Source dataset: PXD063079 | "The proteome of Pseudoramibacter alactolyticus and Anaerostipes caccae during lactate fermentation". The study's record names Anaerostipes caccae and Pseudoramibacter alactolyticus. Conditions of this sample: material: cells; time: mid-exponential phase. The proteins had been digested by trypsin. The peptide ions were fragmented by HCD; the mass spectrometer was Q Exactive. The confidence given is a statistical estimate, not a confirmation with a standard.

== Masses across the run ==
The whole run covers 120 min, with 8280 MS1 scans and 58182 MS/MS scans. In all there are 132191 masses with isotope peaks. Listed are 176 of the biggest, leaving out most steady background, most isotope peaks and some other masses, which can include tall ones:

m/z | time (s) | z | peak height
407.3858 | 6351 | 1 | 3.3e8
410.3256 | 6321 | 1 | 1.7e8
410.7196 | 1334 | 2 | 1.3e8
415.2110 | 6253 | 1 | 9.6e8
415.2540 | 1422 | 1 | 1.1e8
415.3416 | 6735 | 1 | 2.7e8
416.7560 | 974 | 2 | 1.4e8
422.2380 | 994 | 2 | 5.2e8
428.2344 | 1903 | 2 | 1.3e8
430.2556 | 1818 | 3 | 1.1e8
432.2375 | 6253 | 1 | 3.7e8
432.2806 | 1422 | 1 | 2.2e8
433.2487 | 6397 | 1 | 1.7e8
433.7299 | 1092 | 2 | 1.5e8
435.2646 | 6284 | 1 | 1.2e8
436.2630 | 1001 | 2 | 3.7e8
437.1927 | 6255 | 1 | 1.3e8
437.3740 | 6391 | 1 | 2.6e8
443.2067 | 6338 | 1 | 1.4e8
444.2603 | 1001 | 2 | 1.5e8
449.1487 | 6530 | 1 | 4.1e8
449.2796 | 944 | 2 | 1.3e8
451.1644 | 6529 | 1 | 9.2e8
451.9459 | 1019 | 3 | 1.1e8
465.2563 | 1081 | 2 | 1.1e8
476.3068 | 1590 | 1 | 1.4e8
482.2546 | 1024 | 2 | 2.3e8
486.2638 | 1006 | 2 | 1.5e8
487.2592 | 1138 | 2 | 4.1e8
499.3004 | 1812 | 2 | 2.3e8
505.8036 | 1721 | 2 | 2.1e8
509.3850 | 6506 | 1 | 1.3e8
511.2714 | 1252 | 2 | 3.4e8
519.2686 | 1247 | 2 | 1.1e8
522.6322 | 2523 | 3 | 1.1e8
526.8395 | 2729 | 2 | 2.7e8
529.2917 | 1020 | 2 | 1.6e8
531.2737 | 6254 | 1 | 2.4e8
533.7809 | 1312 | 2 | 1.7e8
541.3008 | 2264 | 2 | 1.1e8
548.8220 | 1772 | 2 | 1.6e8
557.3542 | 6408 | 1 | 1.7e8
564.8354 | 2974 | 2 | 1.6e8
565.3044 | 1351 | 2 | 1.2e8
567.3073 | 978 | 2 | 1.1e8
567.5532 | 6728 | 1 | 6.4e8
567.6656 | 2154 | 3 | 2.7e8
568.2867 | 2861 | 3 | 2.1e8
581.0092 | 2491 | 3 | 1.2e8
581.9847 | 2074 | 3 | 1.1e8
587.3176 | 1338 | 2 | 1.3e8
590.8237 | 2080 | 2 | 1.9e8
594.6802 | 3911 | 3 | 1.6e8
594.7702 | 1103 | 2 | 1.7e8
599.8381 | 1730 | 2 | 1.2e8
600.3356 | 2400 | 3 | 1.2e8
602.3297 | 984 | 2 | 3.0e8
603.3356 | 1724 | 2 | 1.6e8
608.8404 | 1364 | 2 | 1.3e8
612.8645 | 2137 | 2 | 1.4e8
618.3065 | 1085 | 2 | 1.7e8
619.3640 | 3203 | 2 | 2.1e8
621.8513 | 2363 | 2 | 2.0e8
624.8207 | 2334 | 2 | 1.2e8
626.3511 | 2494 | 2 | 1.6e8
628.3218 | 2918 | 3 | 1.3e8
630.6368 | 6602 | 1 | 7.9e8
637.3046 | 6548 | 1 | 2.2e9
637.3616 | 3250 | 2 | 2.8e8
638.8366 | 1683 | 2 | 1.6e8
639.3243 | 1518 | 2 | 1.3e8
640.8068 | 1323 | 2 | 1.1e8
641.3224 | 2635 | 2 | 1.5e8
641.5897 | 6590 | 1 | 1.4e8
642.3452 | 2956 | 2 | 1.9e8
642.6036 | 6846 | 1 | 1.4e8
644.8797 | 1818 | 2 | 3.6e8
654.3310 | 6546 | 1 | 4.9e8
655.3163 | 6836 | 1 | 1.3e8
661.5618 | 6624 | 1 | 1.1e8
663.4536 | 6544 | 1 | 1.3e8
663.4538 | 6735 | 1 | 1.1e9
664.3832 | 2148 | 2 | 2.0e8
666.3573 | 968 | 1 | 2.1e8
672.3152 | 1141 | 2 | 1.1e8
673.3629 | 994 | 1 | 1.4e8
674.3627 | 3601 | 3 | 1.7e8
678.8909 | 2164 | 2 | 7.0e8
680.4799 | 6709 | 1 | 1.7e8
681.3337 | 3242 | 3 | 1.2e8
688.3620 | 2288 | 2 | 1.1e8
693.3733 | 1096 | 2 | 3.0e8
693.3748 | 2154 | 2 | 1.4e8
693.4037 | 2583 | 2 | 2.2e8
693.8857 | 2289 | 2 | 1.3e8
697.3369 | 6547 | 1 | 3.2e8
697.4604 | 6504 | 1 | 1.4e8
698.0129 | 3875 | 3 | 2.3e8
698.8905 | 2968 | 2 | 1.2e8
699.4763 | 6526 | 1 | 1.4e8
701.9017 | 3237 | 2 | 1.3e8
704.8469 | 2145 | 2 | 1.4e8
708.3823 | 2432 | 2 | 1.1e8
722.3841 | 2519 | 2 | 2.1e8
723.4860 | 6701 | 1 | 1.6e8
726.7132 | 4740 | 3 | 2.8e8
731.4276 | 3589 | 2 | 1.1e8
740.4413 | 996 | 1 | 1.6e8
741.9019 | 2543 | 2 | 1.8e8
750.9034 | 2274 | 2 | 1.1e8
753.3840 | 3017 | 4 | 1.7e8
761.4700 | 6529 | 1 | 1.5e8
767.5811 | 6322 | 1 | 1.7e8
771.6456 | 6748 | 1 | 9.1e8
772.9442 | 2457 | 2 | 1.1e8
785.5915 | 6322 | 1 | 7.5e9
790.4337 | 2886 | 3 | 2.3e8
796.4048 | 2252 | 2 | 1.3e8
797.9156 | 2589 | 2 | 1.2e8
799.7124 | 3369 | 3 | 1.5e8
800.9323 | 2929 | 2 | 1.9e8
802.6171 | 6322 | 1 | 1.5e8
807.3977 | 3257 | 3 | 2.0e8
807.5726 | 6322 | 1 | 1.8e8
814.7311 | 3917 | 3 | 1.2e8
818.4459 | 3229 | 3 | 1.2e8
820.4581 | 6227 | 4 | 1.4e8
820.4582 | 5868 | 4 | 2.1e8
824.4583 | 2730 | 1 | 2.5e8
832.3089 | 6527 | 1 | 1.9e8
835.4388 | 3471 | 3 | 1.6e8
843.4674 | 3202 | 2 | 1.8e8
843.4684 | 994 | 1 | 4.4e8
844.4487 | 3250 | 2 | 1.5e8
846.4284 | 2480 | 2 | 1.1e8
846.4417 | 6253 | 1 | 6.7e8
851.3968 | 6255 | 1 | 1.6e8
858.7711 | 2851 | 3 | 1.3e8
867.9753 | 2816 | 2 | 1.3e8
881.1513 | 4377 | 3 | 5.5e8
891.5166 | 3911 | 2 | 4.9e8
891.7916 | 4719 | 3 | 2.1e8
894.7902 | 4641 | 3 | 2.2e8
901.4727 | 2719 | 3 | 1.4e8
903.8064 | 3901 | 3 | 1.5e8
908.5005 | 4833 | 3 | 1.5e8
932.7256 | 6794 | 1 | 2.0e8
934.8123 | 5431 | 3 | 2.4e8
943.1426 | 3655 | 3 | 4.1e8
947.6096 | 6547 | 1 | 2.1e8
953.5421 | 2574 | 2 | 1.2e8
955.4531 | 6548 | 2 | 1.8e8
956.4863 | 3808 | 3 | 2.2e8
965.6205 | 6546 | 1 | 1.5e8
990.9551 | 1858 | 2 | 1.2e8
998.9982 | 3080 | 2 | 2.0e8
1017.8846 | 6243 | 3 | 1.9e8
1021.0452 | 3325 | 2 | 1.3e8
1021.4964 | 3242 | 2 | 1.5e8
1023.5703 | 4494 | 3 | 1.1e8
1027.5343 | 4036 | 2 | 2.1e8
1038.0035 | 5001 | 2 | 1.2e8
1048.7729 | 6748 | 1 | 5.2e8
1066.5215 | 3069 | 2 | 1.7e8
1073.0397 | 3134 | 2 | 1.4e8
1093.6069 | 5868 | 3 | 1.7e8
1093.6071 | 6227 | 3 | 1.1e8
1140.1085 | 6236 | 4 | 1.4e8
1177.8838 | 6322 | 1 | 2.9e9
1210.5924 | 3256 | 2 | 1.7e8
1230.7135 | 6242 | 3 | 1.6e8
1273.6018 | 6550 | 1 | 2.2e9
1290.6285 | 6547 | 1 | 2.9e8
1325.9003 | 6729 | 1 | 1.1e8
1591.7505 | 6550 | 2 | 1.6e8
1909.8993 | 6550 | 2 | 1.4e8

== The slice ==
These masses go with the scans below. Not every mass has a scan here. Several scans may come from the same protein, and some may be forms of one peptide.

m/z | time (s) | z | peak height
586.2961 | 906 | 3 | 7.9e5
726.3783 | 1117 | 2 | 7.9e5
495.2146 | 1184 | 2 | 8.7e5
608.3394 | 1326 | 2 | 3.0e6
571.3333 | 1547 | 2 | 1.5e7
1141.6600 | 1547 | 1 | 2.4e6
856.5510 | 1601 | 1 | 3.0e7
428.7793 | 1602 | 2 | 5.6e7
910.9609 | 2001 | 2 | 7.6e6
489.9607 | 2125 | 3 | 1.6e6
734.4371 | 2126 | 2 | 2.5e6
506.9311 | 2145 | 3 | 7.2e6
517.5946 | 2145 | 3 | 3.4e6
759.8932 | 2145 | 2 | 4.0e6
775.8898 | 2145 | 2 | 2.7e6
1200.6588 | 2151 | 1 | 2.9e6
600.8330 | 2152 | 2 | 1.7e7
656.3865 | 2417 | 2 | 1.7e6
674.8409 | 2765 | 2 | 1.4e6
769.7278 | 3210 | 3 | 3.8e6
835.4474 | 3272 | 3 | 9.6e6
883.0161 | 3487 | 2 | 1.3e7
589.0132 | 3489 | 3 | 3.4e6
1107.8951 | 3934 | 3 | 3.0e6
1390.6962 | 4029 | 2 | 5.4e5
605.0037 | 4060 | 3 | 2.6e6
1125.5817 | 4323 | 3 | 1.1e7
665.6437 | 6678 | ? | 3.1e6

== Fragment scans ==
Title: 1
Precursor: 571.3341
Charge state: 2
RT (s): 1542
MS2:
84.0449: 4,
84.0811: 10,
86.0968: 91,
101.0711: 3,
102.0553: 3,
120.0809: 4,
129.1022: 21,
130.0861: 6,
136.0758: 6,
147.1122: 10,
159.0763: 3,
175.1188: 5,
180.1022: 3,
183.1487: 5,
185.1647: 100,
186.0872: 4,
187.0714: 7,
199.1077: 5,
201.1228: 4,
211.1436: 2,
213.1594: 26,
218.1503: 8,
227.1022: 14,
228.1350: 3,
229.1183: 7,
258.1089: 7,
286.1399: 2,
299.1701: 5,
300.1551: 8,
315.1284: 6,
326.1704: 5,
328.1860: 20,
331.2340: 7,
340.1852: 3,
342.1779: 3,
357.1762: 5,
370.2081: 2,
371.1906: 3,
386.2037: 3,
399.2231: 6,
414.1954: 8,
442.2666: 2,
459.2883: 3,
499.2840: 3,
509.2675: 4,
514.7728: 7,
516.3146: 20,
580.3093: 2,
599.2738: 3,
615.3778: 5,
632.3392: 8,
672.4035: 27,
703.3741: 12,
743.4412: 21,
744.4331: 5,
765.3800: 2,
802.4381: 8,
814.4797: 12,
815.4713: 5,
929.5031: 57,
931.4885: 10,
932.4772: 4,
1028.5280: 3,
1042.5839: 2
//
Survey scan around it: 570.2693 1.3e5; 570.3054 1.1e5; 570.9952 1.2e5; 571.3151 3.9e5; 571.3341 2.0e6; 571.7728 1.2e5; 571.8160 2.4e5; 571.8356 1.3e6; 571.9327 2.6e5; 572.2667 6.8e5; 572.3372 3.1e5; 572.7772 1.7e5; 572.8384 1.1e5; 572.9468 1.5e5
Fragment assignments: 84.0449 (imm. Q-NH3); 84.0811 (imm. K-NH3); 86.0968 (imm. L/I); 101.0711 (imm. Q); 129.1022 (y1-H2O); 130.0861 (y1-NH3); 147.1122 (y1); 159.0763 (internal DA-CO); 185.1647 (a2); 186.0872 (internal GQ); 187.0714 (internal DA); 201.1228 (y2-NH3); 213.1594 (b2); 218.1503 (y2); 228.1350 (internal AGV); 229.1183 (internal ID); 258.1089 (internal DAA); 299.1701 (internal GQL); 300.1551 (internal IDA); 315.1284 (internal DAAG); 328.1860 (b3); 331.2340 (y3); 342.1779 (internal GVGQ); 370.2081 (internal GQLA); 371.1906 (internal IDAA); 399.2231 (b4); 442.2666 (y4-NH3); 459.2883 (y4); 499.2840 (y5-NH3); 509.2675 (b6-H2O); 516.3146 (y5); 615.3778 (y6); 672.4035 (y7); 743.4412 (y8); 814.4797 (y9); 929.5031 (y10); 1042.5839 (y11)
Matches: {"VIDAAGVGQLAK": "99%"}

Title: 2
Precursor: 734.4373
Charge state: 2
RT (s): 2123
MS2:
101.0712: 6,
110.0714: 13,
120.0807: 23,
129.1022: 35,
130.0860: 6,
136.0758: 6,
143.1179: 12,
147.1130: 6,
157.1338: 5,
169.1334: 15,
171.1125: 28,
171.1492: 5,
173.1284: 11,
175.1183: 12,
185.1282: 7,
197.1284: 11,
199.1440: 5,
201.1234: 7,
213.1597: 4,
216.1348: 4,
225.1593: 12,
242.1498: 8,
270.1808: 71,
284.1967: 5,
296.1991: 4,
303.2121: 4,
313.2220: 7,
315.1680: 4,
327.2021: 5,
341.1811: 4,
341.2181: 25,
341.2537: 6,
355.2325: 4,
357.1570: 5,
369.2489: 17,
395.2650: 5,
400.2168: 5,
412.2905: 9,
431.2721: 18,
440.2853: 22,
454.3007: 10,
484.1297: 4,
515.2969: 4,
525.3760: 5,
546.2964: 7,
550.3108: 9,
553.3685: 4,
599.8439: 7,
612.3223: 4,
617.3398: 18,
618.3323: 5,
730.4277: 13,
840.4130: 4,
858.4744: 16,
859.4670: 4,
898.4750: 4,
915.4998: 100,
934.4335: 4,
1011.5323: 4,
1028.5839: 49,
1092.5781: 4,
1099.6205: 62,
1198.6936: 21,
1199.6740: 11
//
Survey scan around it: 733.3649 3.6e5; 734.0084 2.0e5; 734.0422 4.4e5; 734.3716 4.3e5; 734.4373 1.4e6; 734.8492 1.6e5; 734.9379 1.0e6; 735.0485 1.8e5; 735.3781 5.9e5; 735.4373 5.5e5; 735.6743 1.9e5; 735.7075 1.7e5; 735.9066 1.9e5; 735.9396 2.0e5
Fragment assignments: 101.0712 (imm. Q); 143.1179 (a2); 157.1338 (internal AL-CO); 171.1125 (b2); 171.1492 (internal VV-CO); 175.1183 (y1); 185.1282 (internal AL); 199.1440 (internal VV); 213.1597 (internal LV); 242.1498 (internal QI); 270.1808 (b3); 284.1967 (internal VAL); 303.2121 (y2); 341.2181 (internal VALG); 341.2537 (a4); 369.2489 (b4); 412.2905 (a5); 431.2721 (y3); 440.2853 (b5); 525.3760 (a6); 546.2964 (y4); 550.3108 (y10++); 553.3685 (b6); 599.8439 (y11++); 617.3398 (y5); 730.4277 (y6); 858.4744 (y7); 898.4750 (y8-NH3); 915.4998 (y8); 1028.5839 (y9); 1099.6205 (y10); 1198.6936 (y11)
Matches: {"GLVVALGQIADQKR": "99%"}

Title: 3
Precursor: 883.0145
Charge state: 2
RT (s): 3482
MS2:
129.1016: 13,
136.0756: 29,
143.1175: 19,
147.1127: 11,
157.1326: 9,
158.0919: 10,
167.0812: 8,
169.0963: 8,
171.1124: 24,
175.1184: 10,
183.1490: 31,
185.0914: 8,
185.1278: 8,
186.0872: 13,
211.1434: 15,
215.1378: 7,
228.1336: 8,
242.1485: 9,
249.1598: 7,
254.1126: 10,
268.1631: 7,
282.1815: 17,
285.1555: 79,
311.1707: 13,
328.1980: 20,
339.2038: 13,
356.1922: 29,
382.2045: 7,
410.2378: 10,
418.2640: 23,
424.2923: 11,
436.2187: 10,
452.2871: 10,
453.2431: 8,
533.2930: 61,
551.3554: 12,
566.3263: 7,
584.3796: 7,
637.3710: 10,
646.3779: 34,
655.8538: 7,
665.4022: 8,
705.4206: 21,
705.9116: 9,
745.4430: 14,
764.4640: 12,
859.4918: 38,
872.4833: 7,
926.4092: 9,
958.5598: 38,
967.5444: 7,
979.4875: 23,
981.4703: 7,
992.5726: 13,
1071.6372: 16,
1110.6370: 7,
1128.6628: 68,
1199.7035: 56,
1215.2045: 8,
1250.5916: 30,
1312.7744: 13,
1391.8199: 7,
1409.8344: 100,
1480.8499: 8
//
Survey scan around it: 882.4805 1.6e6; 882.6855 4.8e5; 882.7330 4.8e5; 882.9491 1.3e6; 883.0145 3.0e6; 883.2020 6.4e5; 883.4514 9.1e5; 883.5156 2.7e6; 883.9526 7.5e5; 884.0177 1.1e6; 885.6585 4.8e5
Fragment assignments: 129.1016 (y1-H2O); 143.1175 (a2); 147.1127 (y1); 157.1326 (internal IA-CO); 158.0919 (internal NA-CO); 169.0963 (internal AP); 171.1124 (b2); 183.1490 (internal PI-CO); 185.1278 (internal IA); 186.0872 (internal NA); 211.1434 (internal PI); 215.1378 (internal TI); 228.1336 (internal LN); 242.1485 (internal IAG); 282.1815 (internal API); 285.1555 (b3); 328.1980 (a4); 339.2038 (internal PIAG); 356.1922 (b4); 418.2640 (y4); 436.2187 (b5-NH3); 452.2871 (internal PIAGL); 453.2431 (b5); 533.2930 (y5); 551.3554 (internal PIAGLV); 566.3263 (b6); 637.3710 (b7); 646.3779 (y6); 705.4206 (y14++); 745.4430 (y7); 859.4918 (y8); 958.5598 (y9); 1071.6372 (y10); 1110.6370 (y11-H2O); 1128.6628 (y11); 1199.7035 (y12); 1312.7744 (y13); 1391.8199 (y14-H2O); 1409.8344 (y14); 1480.8499 (y15)
Matches: {"GLNAPIAGLVNVLN[+0.9840]GTIK": "99%"}

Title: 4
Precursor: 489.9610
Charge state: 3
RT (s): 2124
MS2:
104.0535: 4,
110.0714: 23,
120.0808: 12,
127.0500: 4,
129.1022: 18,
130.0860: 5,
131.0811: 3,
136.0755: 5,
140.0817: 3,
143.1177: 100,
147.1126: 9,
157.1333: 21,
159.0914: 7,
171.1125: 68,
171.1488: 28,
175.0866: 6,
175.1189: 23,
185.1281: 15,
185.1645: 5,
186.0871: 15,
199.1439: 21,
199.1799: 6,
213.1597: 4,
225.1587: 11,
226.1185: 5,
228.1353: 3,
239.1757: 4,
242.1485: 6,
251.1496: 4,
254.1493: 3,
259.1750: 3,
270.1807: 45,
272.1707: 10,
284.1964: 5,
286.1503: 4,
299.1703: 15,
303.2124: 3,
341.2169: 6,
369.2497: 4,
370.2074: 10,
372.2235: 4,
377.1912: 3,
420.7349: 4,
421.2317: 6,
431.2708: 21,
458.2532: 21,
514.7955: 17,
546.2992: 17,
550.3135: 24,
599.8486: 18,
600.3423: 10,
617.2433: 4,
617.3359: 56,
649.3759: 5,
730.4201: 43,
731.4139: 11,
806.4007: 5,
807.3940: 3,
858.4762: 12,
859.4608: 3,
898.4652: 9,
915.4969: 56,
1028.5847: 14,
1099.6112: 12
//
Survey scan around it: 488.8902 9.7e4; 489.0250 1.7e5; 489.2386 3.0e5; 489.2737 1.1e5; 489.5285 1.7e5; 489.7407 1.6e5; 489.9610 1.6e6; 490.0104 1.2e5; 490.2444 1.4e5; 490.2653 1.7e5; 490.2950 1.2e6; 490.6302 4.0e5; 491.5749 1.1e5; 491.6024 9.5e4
The same neutral mass as scan 2, in a different charge state and at about the same time. Recurring here: that scan's y5, y6, y7, y8, y9, y10, y10++ and y11++.
Fragment assignments: 143.1177 (a2); 157.1333 (internal AL-CO); 171.1125 (b2); 171.1488 (internal VV-CO); 175.1189 (y1); 185.1281 (internal AL); 185.1645 (internal LV-CO); 186.0871 (internal GQ); 199.1439 (internal VV); 213.1597 (internal LV); 242.1485 (internal QI); 270.1807 (b3); 284.1964 (internal VAL); 299.1703 (internal LGQ); 303.2124 (y2); 341.2169 (internal VALG); 369.2497 (b4); 370.2074 (internal ALGQ); 420.7349 (y7-H2O++); 421.2317 (y7-NH3++); 431.2708 (y3); 458.2532 (y8++); 514.7955 (y9++); 546.2992 (y4); 550.3135 (y10++); 599.8486 (y11++); 617.3359 (y5); 649.3759 (y12++); 730.4201 (y6); 858.4762 (y7); 898.4652 (y8-NH3); 915.4969 (y8); 1028.5847 (y9); 1099.6112 (y10)
Matches: {"GLVVALGQIADQKR": "99%"}

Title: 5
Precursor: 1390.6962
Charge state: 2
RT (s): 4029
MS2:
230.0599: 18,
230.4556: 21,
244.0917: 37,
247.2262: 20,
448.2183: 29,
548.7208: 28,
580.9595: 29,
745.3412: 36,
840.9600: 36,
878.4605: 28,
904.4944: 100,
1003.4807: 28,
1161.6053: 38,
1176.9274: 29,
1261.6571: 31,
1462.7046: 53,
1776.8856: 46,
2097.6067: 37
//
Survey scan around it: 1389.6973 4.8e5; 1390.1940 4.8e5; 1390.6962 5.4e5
Fragment assignments: 448.2183 (y3); 745.3412 (b6-NH3); 904.4944 (y7); 1161.6053 (y10); 1462.7046 (y13)
Matches: {"LIENEYLQAEISDVGAEPVFLWDK at M+2": "35%", "LIEN[+0.9840]EYLQAEISDVGAEPVFLWDK at M+1": "15%", "LIENEYLQ[+0.9840]AEISDVGAEPVFLWDK at M+1": "10%"}
Deamidation and a 13C precursor both add about 1 Da.

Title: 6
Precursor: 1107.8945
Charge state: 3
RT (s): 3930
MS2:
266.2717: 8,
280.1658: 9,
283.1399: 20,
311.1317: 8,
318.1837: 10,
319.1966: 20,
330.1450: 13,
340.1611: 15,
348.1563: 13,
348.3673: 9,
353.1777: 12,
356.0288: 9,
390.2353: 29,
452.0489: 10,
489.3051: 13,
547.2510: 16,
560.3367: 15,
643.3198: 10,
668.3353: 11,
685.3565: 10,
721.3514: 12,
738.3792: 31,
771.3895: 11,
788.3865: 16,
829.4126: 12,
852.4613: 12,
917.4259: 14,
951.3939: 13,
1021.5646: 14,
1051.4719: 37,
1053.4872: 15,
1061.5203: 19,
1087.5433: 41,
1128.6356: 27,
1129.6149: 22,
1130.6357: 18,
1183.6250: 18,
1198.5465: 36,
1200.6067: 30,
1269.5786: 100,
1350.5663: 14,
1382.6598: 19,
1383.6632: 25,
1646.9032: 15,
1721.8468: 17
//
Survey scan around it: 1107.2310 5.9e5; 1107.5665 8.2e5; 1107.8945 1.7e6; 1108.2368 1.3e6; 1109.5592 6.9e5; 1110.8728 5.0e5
Fragment assignments: 283.1399 (internal PNA); 319.1966 (y3); 340.1611 (internal GPNA); 390.2353 (y4); 489.3051 (y5); 547.2510 (b5); 560.3367 (y6); 788.3865 (b8); 917.4259 (b9); 1051.4719 (y10); 1087.5433 (b11); 1198.5465 (y11); 1200.6067 (b12); 1269.5786 (y12); 1382.6598 (y13); 1383.6632 (y13 isotope); 1721.8468 (y17)
Matches: {"FAAQEAGLEGLLPSLTGPNAIAFC[+57.0215]ESDAVATAK at M+2": "90%"}

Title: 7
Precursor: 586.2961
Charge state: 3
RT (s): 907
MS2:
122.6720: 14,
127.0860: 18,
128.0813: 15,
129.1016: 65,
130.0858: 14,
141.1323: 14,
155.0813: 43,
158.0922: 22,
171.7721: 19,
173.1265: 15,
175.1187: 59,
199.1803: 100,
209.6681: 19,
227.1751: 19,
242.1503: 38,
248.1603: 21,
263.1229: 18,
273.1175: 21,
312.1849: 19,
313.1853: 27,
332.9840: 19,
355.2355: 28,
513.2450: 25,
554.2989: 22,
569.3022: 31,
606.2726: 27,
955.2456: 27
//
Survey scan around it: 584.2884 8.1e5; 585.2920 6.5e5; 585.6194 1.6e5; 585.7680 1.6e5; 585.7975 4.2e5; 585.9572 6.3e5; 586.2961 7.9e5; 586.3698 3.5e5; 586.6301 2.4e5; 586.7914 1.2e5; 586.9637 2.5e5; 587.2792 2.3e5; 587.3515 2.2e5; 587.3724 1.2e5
Fragment assignments: -
Matches: unassigned

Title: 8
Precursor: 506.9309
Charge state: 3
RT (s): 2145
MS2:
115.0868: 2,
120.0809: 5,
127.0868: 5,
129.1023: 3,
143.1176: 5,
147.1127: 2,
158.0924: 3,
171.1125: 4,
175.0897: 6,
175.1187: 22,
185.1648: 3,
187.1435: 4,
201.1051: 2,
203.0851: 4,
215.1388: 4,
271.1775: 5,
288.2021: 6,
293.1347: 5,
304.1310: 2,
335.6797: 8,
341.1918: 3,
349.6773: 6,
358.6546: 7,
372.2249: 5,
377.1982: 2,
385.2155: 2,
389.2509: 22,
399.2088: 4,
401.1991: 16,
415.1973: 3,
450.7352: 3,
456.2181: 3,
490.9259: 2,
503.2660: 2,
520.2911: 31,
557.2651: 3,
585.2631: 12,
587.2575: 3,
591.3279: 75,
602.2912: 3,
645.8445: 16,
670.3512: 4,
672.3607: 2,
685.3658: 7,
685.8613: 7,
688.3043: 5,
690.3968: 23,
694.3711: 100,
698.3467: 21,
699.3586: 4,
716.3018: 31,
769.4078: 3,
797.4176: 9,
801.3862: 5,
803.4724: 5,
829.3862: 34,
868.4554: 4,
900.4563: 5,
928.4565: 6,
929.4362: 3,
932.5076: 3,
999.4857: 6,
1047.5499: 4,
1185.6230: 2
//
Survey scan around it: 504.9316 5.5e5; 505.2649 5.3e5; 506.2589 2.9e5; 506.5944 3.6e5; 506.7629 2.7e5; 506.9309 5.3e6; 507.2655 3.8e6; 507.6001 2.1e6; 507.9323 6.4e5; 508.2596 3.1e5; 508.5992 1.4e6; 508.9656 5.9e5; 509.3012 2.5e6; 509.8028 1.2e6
Fragment assignments: 143.1176 (internal VA-CO); 158.0924 (y1-NH3); 171.1125 (internal VA); 175.0897 (internal AM-CO); 175.1187 (y1); 187.1435 (internal TL-CO); 201.1051 (a2); 203.0851 (internal AM); 215.1388 (internal TL); 271.1775 (y2-NH3); 288.2021 (y2); 304.1310 (internal AMT); 341.1918 (internal PSR); 358.6546 (b6++); 372.2249 (y3-NH3); 389.2509 (y3); 415.1973 (b7++); 456.2181 (b8-NH3++); 503.2660 (y4-NH3); 520.2911 (y4); 585.2631 (internal PSRDE); 587.2575 (b5); 591.3279 (y5); 645.8445 (y11++); 685.3658 (y12-H2O++); 685.8613 (y12-NH3++); 688.3043 (a6); 690.3968 (y6); 694.3711 (y12++); 698.3467 (internal PSRDEL); 716.3018 (b6); 801.3862 (a7); 803.4724 (y7); 829.3862 (b7); 900.4563 (a8); 928.4565 (b8); 999.4857 (b9); 1047.5499 (y9)
Matches: {"MPSRDELVAMTLR": "99%"}

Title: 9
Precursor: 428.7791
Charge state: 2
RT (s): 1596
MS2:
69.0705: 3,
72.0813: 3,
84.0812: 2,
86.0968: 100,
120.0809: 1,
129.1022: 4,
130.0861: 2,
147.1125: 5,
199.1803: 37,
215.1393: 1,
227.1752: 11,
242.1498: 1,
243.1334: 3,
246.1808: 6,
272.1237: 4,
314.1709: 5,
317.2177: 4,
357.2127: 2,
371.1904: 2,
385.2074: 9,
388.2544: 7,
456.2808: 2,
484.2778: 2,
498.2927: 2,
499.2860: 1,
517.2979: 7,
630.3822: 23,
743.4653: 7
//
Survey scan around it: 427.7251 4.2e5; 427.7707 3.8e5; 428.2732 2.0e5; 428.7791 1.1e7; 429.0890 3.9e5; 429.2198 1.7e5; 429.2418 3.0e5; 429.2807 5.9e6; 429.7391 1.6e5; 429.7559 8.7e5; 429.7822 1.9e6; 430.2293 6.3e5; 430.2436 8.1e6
Fragment assignments: 84.0812 (imm. K-NH3); 86.0968 (imm. L/I); 129.1022 (y1-H2O); 130.0861 (y1-NH3); 147.1125 (y1); 199.1803 (a2); 215.1393 (internal LE-CO); 227.1752 (b2); 242.1498 (internal AK[+42.0106]); 243.1334 (internal LE); 314.1709 (internal LEA); 317.2177 (y2); 371.1904 (internal EAK[+42.0106]); 388.2544 (y3); 484.2778 (internal LEAK[+42.0106]); 499.2860 (y4-H2O); 517.2979 (y4); 630.3822 (y5); 743.4653 (y6)
Matches: {"LLLEAK[+42.0106]K": "98%"}

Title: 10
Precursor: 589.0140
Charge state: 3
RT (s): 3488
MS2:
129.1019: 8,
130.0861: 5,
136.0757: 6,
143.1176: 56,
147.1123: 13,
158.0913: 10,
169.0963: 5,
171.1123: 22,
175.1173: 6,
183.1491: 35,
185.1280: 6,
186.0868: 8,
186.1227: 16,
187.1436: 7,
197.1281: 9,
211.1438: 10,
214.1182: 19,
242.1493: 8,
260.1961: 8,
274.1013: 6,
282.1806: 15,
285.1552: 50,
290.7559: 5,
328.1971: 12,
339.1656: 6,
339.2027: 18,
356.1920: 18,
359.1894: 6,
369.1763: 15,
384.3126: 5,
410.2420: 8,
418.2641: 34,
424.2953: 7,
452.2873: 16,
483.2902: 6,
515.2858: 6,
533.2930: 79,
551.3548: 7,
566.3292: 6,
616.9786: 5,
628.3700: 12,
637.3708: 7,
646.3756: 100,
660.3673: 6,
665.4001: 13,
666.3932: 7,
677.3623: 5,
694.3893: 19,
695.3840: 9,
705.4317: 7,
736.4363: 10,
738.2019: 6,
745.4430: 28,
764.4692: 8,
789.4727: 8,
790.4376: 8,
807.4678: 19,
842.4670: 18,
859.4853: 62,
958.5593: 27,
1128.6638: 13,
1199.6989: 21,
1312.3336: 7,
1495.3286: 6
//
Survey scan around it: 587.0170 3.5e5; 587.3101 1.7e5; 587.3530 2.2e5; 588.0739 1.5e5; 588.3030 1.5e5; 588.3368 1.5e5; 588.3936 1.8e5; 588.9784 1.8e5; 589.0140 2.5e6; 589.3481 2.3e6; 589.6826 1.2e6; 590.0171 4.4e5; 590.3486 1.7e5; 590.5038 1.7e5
Same neutral mass as scan 3, in a different charge state and at about the same time. The peaks in common include that scan's y4, y5, y6, y7, y8, y9, y11 and y12.
Fragment assignments: 129.1019 (y1-H2O); 130.0861 (y1-NH3); 143.1176 (a2); 147.1123 (y1); 158.0913 (internal NA-CO); 169.0963 (internal AP); 171.1123 (b2); 183.1491 (internal PI-CO); 185.1280 (internal IA); 186.0868 (internal NA); 186.1227 (internal VN-CO); 211.1438 (internal PI); 214.1182 (internal VN); 242.1493 (internal IAG); 260.1961 (y2); 274.1013 (internal N[+0.9840]GT); 282.1806 (internal API); 285.1552 (b3); 328.1971 (a4); 339.1656 (b4-NH3); 339.2027 (internal PIAG); 356.1920 (b4); 418.2641 (y4); 452.2873 (internal PIAGL); 515.2858 (y5-H2O); 533.2930 (y5); 551.3548 (internal PIAGLV); 566.3292 (b6); 628.3700 (y6-H2O); 637.3708 (b7); 646.3756 (y6); 666.3932 (a8); 677.3623 (b8-NH3); 694.3893 (b8); 745.4430 (y7); 790.4376 (b9-NH3); 807.4678 (b9); 842.4670 (y8-NH3); 859.4853 (y8); 958.5593 (y9); 1128.6638 (y11); 1199.6989 (y12)
Matches: {"GLNAPIAGLVNVLN[+0.9840]GTIK": "99%"}

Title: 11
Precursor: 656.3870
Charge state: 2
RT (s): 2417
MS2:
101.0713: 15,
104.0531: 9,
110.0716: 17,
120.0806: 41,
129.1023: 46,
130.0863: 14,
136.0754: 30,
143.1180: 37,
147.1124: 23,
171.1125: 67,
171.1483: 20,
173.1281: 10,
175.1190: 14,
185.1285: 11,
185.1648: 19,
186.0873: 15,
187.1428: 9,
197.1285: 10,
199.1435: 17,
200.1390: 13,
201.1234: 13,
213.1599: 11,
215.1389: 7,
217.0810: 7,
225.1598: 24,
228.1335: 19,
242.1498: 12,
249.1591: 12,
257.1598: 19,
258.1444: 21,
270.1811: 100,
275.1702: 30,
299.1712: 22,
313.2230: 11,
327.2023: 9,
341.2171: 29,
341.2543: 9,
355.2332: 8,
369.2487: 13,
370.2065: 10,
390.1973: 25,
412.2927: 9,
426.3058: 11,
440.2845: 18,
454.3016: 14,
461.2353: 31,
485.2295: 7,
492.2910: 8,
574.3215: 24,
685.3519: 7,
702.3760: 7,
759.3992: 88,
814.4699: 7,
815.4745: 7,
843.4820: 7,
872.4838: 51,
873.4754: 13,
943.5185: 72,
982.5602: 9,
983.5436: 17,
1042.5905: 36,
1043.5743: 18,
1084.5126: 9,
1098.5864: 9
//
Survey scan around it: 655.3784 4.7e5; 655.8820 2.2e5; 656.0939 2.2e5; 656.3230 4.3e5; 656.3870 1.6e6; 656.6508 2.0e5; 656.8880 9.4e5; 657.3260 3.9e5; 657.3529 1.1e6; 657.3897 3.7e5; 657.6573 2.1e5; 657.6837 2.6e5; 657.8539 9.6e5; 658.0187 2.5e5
Compared with scan 2, this peptide measures about 156.10 Da lighter. The peaks in common include scan 2's b2, b3, b4 and b5. Moved by the same mass: that scan's y2 to 147.1124 (y1 here), y3 to 275.1702 (y2 here), y4 to 390.1973 (y3 here), y5 to 461.2353 (y4 here), y6 to 574.3215 (y5 here).
Fragment assignments: 101.0713 (imm. Q); 129.1023 (y1-H2O); 130.0863 (y1-NH3); 143.1180 (a2); 147.1124 (y1); 171.1125 (b2); 171.1483 (internal VV-CO); 185.1285 (internal AL); 185.1648 (internal LV-CO); 186.0873 (internal GQ); 199.1435 (internal VV); 213.1599 (internal LV); 242.1498 (internal QI); 257.1598 (y2-H2O); 258.1444 (y2-NH3); 270.1811 (b3); 275.1702 (y2); 299.1712 (internal LGQ); 341.2171 (internal VALG); 341.2543 (a4); 369.2487 (b4); 370.2065 (internal ALGQ); 390.1973 (y3); 412.2927 (a5); 440.2845 (b5); 461.2353 (y4); 574.3215 (y5); 685.3519 (y6-NH3); 702.3760 (y6); 759.3992 (y7); 872.4838 (y8); 943.5185 (y9); 1042.5905 (y10)
Matches: {"GLVVALGQIADQK": "99%"}

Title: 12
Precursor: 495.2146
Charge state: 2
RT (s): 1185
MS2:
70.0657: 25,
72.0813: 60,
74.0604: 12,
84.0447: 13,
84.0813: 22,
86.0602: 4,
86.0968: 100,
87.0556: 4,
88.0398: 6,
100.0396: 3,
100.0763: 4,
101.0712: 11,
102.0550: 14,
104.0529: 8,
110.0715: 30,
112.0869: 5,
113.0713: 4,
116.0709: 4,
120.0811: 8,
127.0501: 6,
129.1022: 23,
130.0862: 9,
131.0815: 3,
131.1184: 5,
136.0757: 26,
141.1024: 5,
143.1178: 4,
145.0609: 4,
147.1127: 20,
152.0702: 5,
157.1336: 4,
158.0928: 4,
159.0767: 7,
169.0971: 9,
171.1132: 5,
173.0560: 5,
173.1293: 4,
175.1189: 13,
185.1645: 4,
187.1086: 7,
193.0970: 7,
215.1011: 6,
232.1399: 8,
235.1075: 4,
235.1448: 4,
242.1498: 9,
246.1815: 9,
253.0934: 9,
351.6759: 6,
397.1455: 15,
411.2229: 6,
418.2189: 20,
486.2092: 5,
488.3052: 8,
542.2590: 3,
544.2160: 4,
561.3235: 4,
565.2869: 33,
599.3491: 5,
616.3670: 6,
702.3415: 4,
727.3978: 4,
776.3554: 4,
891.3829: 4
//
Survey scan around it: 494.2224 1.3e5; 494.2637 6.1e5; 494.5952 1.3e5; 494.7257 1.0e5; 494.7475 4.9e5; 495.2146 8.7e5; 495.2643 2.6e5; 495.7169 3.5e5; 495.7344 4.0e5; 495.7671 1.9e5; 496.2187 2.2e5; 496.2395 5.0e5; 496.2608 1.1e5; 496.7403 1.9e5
Fragment assignments: 88.0398 (imm. D); 110.0715 (imm. H); 112.0869 (imm. R-NH3); 120.0811 (imm. F); 145.0609 (a2); 158.0928 (y1-NH3); 173.0560 (b2); 175.1189 (y1); 232.1399 (y2); 351.6759 (y5++); 418.2189 (y3); 486.2092 (precursor-H2O++); 565.2869 (y4); 702.3415 (y5)
Matches: {"GDDHFWGR": "95%"}

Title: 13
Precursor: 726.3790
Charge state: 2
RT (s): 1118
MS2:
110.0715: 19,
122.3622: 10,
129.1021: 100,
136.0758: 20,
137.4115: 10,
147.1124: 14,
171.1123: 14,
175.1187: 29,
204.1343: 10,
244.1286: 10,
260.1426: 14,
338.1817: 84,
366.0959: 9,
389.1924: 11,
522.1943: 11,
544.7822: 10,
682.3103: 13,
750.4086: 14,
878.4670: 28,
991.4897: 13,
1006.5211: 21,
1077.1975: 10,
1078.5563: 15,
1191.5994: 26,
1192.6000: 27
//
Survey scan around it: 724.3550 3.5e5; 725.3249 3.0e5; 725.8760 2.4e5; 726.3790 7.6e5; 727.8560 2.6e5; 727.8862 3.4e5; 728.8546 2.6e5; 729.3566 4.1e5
Fragment assignments: 136.0758 (imm. Y); 171.1123 (internal AV); 175.1187 (y1); 260.1426 (b2); 338.1817 (y2); 750.4086 (y6); 878.4670 (y8); 1006.5211 (y9); 1191.5994 (y11); 1192.6000 (y11 isotope)
Matches: {"MKNAQGAVVVDYR at M+1": "99%"}

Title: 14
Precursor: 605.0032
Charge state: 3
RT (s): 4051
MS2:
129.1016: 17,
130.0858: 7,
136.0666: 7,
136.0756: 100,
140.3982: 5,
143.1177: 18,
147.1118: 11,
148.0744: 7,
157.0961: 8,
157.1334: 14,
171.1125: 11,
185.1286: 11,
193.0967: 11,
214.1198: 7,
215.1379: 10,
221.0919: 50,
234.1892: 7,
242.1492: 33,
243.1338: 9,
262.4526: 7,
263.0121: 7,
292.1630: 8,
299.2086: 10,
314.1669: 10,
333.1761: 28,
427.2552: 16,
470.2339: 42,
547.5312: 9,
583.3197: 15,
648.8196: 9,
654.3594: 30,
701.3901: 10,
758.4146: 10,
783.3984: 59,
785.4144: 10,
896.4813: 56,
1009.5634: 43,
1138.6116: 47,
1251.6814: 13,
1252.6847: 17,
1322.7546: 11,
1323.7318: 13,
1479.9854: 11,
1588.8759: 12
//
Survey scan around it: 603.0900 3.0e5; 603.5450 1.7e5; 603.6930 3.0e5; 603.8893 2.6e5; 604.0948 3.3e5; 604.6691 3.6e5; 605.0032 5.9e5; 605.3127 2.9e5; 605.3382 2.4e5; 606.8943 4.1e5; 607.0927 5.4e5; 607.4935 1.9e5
Fragment assignments: -
Matches: unassigned

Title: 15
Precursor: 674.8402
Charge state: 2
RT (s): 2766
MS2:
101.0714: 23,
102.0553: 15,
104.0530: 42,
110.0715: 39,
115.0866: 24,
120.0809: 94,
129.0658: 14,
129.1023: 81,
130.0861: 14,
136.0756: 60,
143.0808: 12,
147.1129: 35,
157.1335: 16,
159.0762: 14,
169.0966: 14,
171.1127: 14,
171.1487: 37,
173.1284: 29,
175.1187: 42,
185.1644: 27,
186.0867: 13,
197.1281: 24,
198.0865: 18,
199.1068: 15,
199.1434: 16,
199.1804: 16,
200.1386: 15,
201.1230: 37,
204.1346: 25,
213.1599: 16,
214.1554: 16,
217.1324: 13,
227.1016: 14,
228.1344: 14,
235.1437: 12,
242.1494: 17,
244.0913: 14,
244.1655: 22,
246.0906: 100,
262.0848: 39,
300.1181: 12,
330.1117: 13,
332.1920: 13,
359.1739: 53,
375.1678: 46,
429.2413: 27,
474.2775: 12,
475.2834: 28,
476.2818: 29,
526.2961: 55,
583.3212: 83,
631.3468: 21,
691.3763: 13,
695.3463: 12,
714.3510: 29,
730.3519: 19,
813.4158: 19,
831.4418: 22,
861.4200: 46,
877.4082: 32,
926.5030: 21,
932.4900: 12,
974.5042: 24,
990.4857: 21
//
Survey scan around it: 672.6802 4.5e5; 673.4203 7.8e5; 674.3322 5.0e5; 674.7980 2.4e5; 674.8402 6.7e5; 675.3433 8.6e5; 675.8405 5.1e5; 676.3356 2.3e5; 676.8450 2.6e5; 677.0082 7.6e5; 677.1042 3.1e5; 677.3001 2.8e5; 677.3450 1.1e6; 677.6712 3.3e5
Fragment assignments: -
Matches: not identified

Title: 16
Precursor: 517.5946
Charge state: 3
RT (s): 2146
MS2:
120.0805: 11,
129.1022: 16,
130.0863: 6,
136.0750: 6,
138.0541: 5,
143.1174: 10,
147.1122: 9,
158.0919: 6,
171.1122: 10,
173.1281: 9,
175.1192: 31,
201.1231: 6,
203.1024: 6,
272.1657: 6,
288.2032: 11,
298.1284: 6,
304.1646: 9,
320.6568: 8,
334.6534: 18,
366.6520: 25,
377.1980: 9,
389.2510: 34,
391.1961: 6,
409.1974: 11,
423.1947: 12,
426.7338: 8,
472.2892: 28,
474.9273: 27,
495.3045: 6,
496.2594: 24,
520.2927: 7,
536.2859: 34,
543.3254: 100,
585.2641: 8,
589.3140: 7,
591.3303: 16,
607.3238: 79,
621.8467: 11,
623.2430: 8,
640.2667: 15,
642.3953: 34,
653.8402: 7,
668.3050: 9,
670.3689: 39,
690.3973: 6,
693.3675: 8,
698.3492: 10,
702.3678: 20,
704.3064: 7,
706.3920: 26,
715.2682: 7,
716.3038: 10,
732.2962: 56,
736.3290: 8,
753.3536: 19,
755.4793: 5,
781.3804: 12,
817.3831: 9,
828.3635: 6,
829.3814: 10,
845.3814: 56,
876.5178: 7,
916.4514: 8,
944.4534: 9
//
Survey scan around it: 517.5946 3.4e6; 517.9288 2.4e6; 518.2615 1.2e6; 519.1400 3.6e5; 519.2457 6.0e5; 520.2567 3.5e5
Against scan 8, the neutral mass is about 31.99 Da heavier. The peaks in common include scan 8's y1, y2 and y3.
Fragment assignments: 143.1174 (internal VA-CO); 158.0919 (y1-NH3); 171.1122 (internal VA); 175.1192 (y1); 272.1657 (y5-CH4SO++); 288.2032 (y2); 304.1646 (y5++); 366.6520 (b6++); 389.2510 (y3); 423.1947 (b7++); 472.2892 (y4-CH4SO); 496.2594 (precursor-CH4SO+++); 536.2859 (y4); 543.3254 (y5-CH4SO); 585.2641 (internal PSRDE); 589.3140 (y5-H2O); 607.3238 (y5); 621.8467 (y11-CH4SO++); 642.3953 (y6-CH4SO); 653.8402 (y11++); 670.3689 (y12-CH4SO++); 693.3675 (y12-H2O++); 698.3492 (internal PSRDEL); 702.3678 (y12++); 704.3064 (a6); 706.3920 (y6); 715.2682 (b6-NH3); 732.2962 (b6); 755.4793 (y7-CH4SO); 781.3804 (b7-CH4SO); 817.3831 (a7); 828.3635 (b7-NH3); 845.3814 (b7); 916.4514 (a8); 944.4534 (b8)
Matches: {"M[+15.9949]PSRDELVAM[+15.9949]TLR": "99%"}

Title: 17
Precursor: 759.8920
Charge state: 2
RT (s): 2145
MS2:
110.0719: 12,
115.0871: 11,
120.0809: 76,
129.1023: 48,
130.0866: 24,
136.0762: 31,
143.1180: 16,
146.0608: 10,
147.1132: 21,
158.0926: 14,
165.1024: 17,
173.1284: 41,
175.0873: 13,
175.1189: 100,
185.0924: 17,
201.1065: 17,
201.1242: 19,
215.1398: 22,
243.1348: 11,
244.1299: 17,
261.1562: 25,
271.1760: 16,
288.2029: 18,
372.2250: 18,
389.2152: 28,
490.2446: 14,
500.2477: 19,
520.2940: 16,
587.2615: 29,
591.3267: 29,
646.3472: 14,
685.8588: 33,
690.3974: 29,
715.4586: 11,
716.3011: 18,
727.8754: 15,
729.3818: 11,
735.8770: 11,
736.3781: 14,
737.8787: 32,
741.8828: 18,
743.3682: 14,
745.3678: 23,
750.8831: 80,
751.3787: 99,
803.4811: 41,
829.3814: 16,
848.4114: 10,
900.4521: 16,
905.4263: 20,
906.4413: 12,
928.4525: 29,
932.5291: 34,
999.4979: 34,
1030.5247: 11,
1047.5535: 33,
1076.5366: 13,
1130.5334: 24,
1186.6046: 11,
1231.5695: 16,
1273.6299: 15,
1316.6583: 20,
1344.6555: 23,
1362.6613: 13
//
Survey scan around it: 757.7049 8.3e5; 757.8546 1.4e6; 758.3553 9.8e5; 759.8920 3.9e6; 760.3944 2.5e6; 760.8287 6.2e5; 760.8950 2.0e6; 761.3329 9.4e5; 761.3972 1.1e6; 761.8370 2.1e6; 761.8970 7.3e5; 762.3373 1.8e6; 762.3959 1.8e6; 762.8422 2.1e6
Same neutral mass as scan 8, in a different charge state and at about the same time. Shared peaks include scan 8's b9, y1, y2, y4, y5, y6, y7 and y9.
Fragment assignments: 158.0926 (y1-NH3); 175.1189 (y1); 185.0924 (internal PS); 201.1065 (a2); 215.1398 (internal TL); 243.1348 (internal EL); 271.1760 (y2-NH3); 288.2029 (y2); 372.2250 (y3-NH3); 500.2477 (b9++); 520.2940 (y4); 587.2615 (b5); 591.3267 (y5); 685.8588 (y12-NH3++); 690.3974 (y6); 716.3011 (b6); 750.8831 (precursor-H2O++); 751.3787 (precursor-NH3++); 803.4811 (y7); 829.3814 (b7); 928.4525 (b8); 932.5291 (y8); 999.4979 (b9); 1030.5247 (y9-NH3); 1047.5535 (y9); 1130.5334 (b10); 1186.6046 (y10-NH3); 1231.5695 (b11); 1344.6555 (b12)
Matches: {"MPSRDELVAMTLR": "99%"}

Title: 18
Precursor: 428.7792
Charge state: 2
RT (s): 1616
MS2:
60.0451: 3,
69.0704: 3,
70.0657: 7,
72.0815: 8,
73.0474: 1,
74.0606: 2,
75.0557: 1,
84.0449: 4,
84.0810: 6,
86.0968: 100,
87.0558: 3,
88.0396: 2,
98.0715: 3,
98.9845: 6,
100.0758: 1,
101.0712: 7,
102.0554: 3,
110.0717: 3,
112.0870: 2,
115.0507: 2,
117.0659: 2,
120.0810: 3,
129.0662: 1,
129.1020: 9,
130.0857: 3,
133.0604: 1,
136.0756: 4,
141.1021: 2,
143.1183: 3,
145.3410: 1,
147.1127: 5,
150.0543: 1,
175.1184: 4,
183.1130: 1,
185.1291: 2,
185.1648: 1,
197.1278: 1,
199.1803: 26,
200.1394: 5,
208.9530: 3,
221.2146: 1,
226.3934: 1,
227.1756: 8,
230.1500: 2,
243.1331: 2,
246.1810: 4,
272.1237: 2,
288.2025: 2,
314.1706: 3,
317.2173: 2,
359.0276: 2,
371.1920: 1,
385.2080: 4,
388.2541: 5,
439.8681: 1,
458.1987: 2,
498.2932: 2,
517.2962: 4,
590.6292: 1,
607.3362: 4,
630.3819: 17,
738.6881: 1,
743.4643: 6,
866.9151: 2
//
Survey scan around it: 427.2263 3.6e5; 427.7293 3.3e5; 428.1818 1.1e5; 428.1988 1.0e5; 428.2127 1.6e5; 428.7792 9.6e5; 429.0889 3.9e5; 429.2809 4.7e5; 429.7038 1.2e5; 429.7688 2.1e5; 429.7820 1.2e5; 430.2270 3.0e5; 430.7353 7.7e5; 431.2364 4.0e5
Same precursor as scan 9 and at about the same time. Recurring here: scan 9's b2, y1, y2, y3, y4, y5 and y6.
Fragment assignments: 84.0449 (imm. E-H2O); 84.0810 (imm. K-NH3); 86.0968 (imm. L/I); 102.0554 (imm. E); 129.1020 (y1-H2O); 130.0857 (y1-NH3); 143.1183 (imm. K(ac)); 147.1127 (y1); 199.1803 (a2); 227.1756 (b2); 243.1331 (internal LE); 314.1706 (internal LEA); 317.2173 (y2); 371.1920 (internal EAK[+42.0106]); 388.2541 (y3); 517.2962 (y4); 630.3819 (y5); 743.4643 (y6)
Matches: {"LLLEAK[+42.0106]K": "95%"}

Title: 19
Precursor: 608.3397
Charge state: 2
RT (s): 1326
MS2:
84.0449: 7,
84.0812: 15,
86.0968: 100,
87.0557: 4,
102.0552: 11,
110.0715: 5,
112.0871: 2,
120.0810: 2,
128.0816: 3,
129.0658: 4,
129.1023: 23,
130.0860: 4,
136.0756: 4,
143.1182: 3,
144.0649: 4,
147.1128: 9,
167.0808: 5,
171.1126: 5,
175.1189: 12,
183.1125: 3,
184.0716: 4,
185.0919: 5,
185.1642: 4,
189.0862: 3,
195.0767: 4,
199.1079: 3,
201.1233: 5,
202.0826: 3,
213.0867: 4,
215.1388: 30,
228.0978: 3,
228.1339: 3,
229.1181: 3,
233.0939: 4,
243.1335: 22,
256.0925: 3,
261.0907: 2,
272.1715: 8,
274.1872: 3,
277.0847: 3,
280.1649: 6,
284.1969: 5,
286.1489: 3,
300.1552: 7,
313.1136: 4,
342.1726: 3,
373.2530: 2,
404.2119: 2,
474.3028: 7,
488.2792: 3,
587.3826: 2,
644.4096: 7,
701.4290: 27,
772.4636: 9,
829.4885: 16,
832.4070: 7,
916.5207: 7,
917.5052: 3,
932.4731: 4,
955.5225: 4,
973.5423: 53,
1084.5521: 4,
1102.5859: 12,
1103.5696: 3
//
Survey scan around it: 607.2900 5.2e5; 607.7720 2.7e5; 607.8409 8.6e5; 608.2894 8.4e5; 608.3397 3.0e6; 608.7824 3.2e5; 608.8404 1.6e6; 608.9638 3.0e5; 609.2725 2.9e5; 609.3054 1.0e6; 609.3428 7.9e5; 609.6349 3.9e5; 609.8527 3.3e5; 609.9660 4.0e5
Fragment assignments: 84.0449 (imm. E-H2O); 86.0968 (imm. L/I); 102.0552 (imm. E); 112.0871 (imm. R-NH3); 129.0658 (internal GA); 143.1182 (internal GL-CO); 171.1126 (internal GL); 175.1189 (y1); 183.1125 (internal TV-H2O); 184.0716 (internal GSG-H2O); 201.1233 (internal TV); 202.0826 (internal GSG); 215.1388 (a2); 228.1339 (internal GGL); 243.1335 (b2); 274.1872 (y2); 300.1552 (b3); 373.2530 (y3); 474.3028 (y4); 587.3826 (y5); 644.4096 (y6); 701.4290 (y7); 772.4636 (y8); 829.4885 (y9); 916.5207 (y10); 955.5225 (y11-H2O); 973.5423 (y11); 1102.5859 (y12)
Matches: {"IEGSGAGGLTVVR": "99%"}

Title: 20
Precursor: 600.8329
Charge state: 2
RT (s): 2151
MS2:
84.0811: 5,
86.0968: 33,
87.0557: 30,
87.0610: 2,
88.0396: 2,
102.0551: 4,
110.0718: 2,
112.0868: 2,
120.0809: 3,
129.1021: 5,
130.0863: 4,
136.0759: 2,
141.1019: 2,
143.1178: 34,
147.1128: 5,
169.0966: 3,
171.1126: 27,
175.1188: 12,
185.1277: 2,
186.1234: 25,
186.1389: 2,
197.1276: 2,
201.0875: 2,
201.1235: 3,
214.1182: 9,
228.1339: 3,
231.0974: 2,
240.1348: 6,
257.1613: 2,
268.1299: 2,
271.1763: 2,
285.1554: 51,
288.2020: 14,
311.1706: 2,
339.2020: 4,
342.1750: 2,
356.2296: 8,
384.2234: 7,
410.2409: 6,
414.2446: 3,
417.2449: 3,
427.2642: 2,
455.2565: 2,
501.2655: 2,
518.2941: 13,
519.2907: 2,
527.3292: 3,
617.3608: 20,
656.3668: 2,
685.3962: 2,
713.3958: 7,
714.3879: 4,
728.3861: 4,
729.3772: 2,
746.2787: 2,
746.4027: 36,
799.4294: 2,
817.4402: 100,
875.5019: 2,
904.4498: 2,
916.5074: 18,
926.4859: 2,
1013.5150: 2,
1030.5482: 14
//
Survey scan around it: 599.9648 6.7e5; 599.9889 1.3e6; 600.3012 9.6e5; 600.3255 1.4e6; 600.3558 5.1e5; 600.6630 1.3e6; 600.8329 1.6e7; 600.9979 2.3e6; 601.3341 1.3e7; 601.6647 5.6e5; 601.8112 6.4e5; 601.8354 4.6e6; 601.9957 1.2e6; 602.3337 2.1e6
Fragment assignments: 86.0968 (imm. L/I); 87.0557 (imm. N); 102.0551 (imm. E); 112.0868 (imm. R-NH3); 143.1178 (a2); 171.1126 (b2); 175.1188 (y1); 186.1234 (internal NV-CO); 201.0875 (internal AE); 201.1235 (internal VT); 214.1182 (internal NV); 228.1339 (internal LN); 231.0974 (internal TE); 257.1613 (a3); 268.1299 (b3-NH3); 271.1763 (y2-NH3); 285.1554 (b3); 288.2020 (y2); 356.2296 (a4); 384.2234 (b4); 417.2449 (y3); 427.2642 (a5); 455.2565 (b5); 501.2655 (y4-NH3); 518.2941 (y4); 617.3608 (y5); 728.3861 (y6-H2O); 729.3772 (y6-NH3); 746.4027 (y6); 799.4294 (y7-H2O); 817.4402 (y7); 916.5074 (y8); 1013.5150 (y9-NH3); 1030.5482 (y9)
Matches: {"GLNVAEVTELR": "99%"}

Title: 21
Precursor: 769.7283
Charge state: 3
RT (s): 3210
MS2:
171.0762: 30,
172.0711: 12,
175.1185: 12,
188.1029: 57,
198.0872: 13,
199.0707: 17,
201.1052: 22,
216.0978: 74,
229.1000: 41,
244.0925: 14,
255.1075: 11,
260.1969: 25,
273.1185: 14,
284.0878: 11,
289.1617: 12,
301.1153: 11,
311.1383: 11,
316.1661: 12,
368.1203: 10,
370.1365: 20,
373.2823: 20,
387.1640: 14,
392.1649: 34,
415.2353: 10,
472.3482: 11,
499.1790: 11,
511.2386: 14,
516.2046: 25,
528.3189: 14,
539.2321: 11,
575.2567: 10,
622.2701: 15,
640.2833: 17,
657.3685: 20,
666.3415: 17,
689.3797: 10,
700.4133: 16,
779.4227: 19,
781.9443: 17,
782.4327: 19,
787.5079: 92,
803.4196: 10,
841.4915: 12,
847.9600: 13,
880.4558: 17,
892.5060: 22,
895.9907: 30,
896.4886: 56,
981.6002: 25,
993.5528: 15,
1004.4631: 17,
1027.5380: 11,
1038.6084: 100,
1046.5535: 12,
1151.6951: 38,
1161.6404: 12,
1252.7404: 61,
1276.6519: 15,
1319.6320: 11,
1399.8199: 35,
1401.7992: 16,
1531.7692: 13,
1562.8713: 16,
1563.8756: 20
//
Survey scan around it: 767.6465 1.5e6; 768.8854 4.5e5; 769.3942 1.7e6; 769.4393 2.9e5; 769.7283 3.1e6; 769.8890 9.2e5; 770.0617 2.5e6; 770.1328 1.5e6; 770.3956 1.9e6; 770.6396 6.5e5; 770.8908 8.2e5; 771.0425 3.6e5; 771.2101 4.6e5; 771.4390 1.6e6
Fragment assignments: 172.0711 (internal GN); 188.1029 (a2); 198.0872 (b2-H2O); 199.0707 (b2-NH3); 201.1052 (internal PM-CO); 216.0978 (b2); 229.1000 (internal PM); 244.0925 (internal NE); 255.1075 (b3-H2O); 260.1969 (y2); 273.1185 (b3); 301.1153 (internal GNE); 311.1383 (internal YF); 316.1661 (internal PAF); 370.1365 (b4-NH3); 373.2823 (y3); 387.1640 (b4); 392.1649 (internal PMY); 415.2353 (internal PAFV); 472.3482 (y4); 499.1790 (b5-NH3); 516.2046 (b5); 528.3189 (internal PAFVL); 539.2321 (internal PMYF); 640.2833 (internal PMYFT); 700.4133 (y13++); 781.9443 (y14++); 787.5079 (y7); 895.9907 (y16++); 896.4886 (y16++ isotope); 981.6002 (y9); 1038.6084 (y10); 1151.6951 (y11); 1252.7404 (y12); 1399.8199 (y13); 1562.8713 (y14); 1563.8756 (y14 isotope)
Matches: {"NTGNEPMYFTIGGHPAFVLLK at M+1": "99%"}

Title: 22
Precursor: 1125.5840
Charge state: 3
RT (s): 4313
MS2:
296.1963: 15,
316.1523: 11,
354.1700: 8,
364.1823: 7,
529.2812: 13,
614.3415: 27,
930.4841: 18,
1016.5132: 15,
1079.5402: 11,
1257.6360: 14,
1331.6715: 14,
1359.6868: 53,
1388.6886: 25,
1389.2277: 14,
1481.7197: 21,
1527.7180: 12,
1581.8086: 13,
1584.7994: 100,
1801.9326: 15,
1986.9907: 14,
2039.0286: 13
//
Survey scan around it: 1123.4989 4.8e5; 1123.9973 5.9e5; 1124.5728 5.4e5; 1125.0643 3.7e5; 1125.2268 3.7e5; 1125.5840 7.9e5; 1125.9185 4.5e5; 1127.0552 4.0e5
Fragment assignments: 296.1963 (b3-H2O); 316.1523 (internal TVD); 614.3415 (y5); 1257.6360 (y22++); 1359.6868 (y11); 1584.7994 (y14)
Matches: {"LVTVDAGGFPNFGIWSKPGAPFVC[+57.0215]LEPWVGR at M+1": "35%", "LVTVDAGGFPN[+0.9840]FGIWSKPGAPFVC[+57.0215]LEPWVGR": "25%"}
Deamidation and a 13C precursor both add about 1 Da.

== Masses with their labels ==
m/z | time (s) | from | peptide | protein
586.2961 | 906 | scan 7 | unknown | -
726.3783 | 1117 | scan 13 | MKNAQGAVVVDYR at M+1 | rplJ
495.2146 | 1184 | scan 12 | GDDHFWGR | Aldose 1-epimerase (E6MDL6)
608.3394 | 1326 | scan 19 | IEGSGAGGLTVVR | Aldose 1-epimerase (E6MDL6)
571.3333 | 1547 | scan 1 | VIDAAGVGQLAK | rplJ
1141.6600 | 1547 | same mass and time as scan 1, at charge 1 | VIDAAGVGQLAK | rplJ
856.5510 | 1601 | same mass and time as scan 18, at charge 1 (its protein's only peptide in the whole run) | LLLEAK[+42.0106]K | aroF (rests on one peptide)
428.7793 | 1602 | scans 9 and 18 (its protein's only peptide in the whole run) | LLLEAK[+42.0106]K | aroF (rests on one peptide)
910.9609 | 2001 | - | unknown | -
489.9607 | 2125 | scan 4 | GLVVALGQIADQKR | rplJ
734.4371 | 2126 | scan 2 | GLVVALGQIADQKR | rplJ
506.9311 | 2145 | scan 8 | MPSRDELVAMTLR | rplJ
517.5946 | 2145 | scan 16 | M[+15.9949]PSRDELVAM[+15.9949]TLR | rplJ
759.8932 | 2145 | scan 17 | MPSRDELVAMTLR | rplJ
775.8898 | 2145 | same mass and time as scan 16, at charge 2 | M[+15.9949]PSRDELVAM[+15.9949]TLR | rplJ
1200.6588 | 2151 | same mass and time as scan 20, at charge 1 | GLNVAEVTELR | rplJ
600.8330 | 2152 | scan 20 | GLNVAEVTELR | rplJ
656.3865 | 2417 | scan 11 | GLVVALGQIADQK | rplJ
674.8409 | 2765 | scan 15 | unknown | -
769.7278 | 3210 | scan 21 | NTGNEPMYFTIGGHPAFVLLK at M+1 | Aldose 1-epimerase (E6MDL6)
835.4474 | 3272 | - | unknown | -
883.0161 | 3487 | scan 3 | GLNAPIAGLVNVLN[+0.9840]GTIK | rplJ
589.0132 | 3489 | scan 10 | GLNAPIAGLVNVLN[+0.9840]GTIK | rplJ
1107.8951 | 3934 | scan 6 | FAAQEAGLEGLLPSLTGPNAIAFC[+57.0215]ESDAVATAK at M+2 | rplJ
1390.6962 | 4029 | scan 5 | LIENEYLQAEISDVGAEPVFLWDK at M+2 (only a guess) | Aldose 1-epimerase (E6MDL6), if the peptide is right
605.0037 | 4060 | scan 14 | unknown | -
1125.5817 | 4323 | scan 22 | LVTVDAGGFPNFGIWSKPGAPFVC[+57.0215]LEPWVGR at M+1 (only a guess) | Aldose 1-epimerase (E6MDL6), if the peptide is right
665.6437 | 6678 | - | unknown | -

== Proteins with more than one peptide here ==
- Scans 1, 2, 3, 4, 6, 8, 10, 11, 13, 16, 17 and 20: 8 peptides of Large ribosomal subunit protein uL10 (rplJ, E6MHS9). These scans cover residues 18-41, 61-93 and 116-172 of its 176 residues.
- Scans 12, 19 and 21: 3 peptides of Aldose 1-epimerase (HMP0721_0098, E6MDL6). These scans cover residues 38-45, 131-151 and 163-175 of its 293 residues. Scans 5 and 22 may belong here too.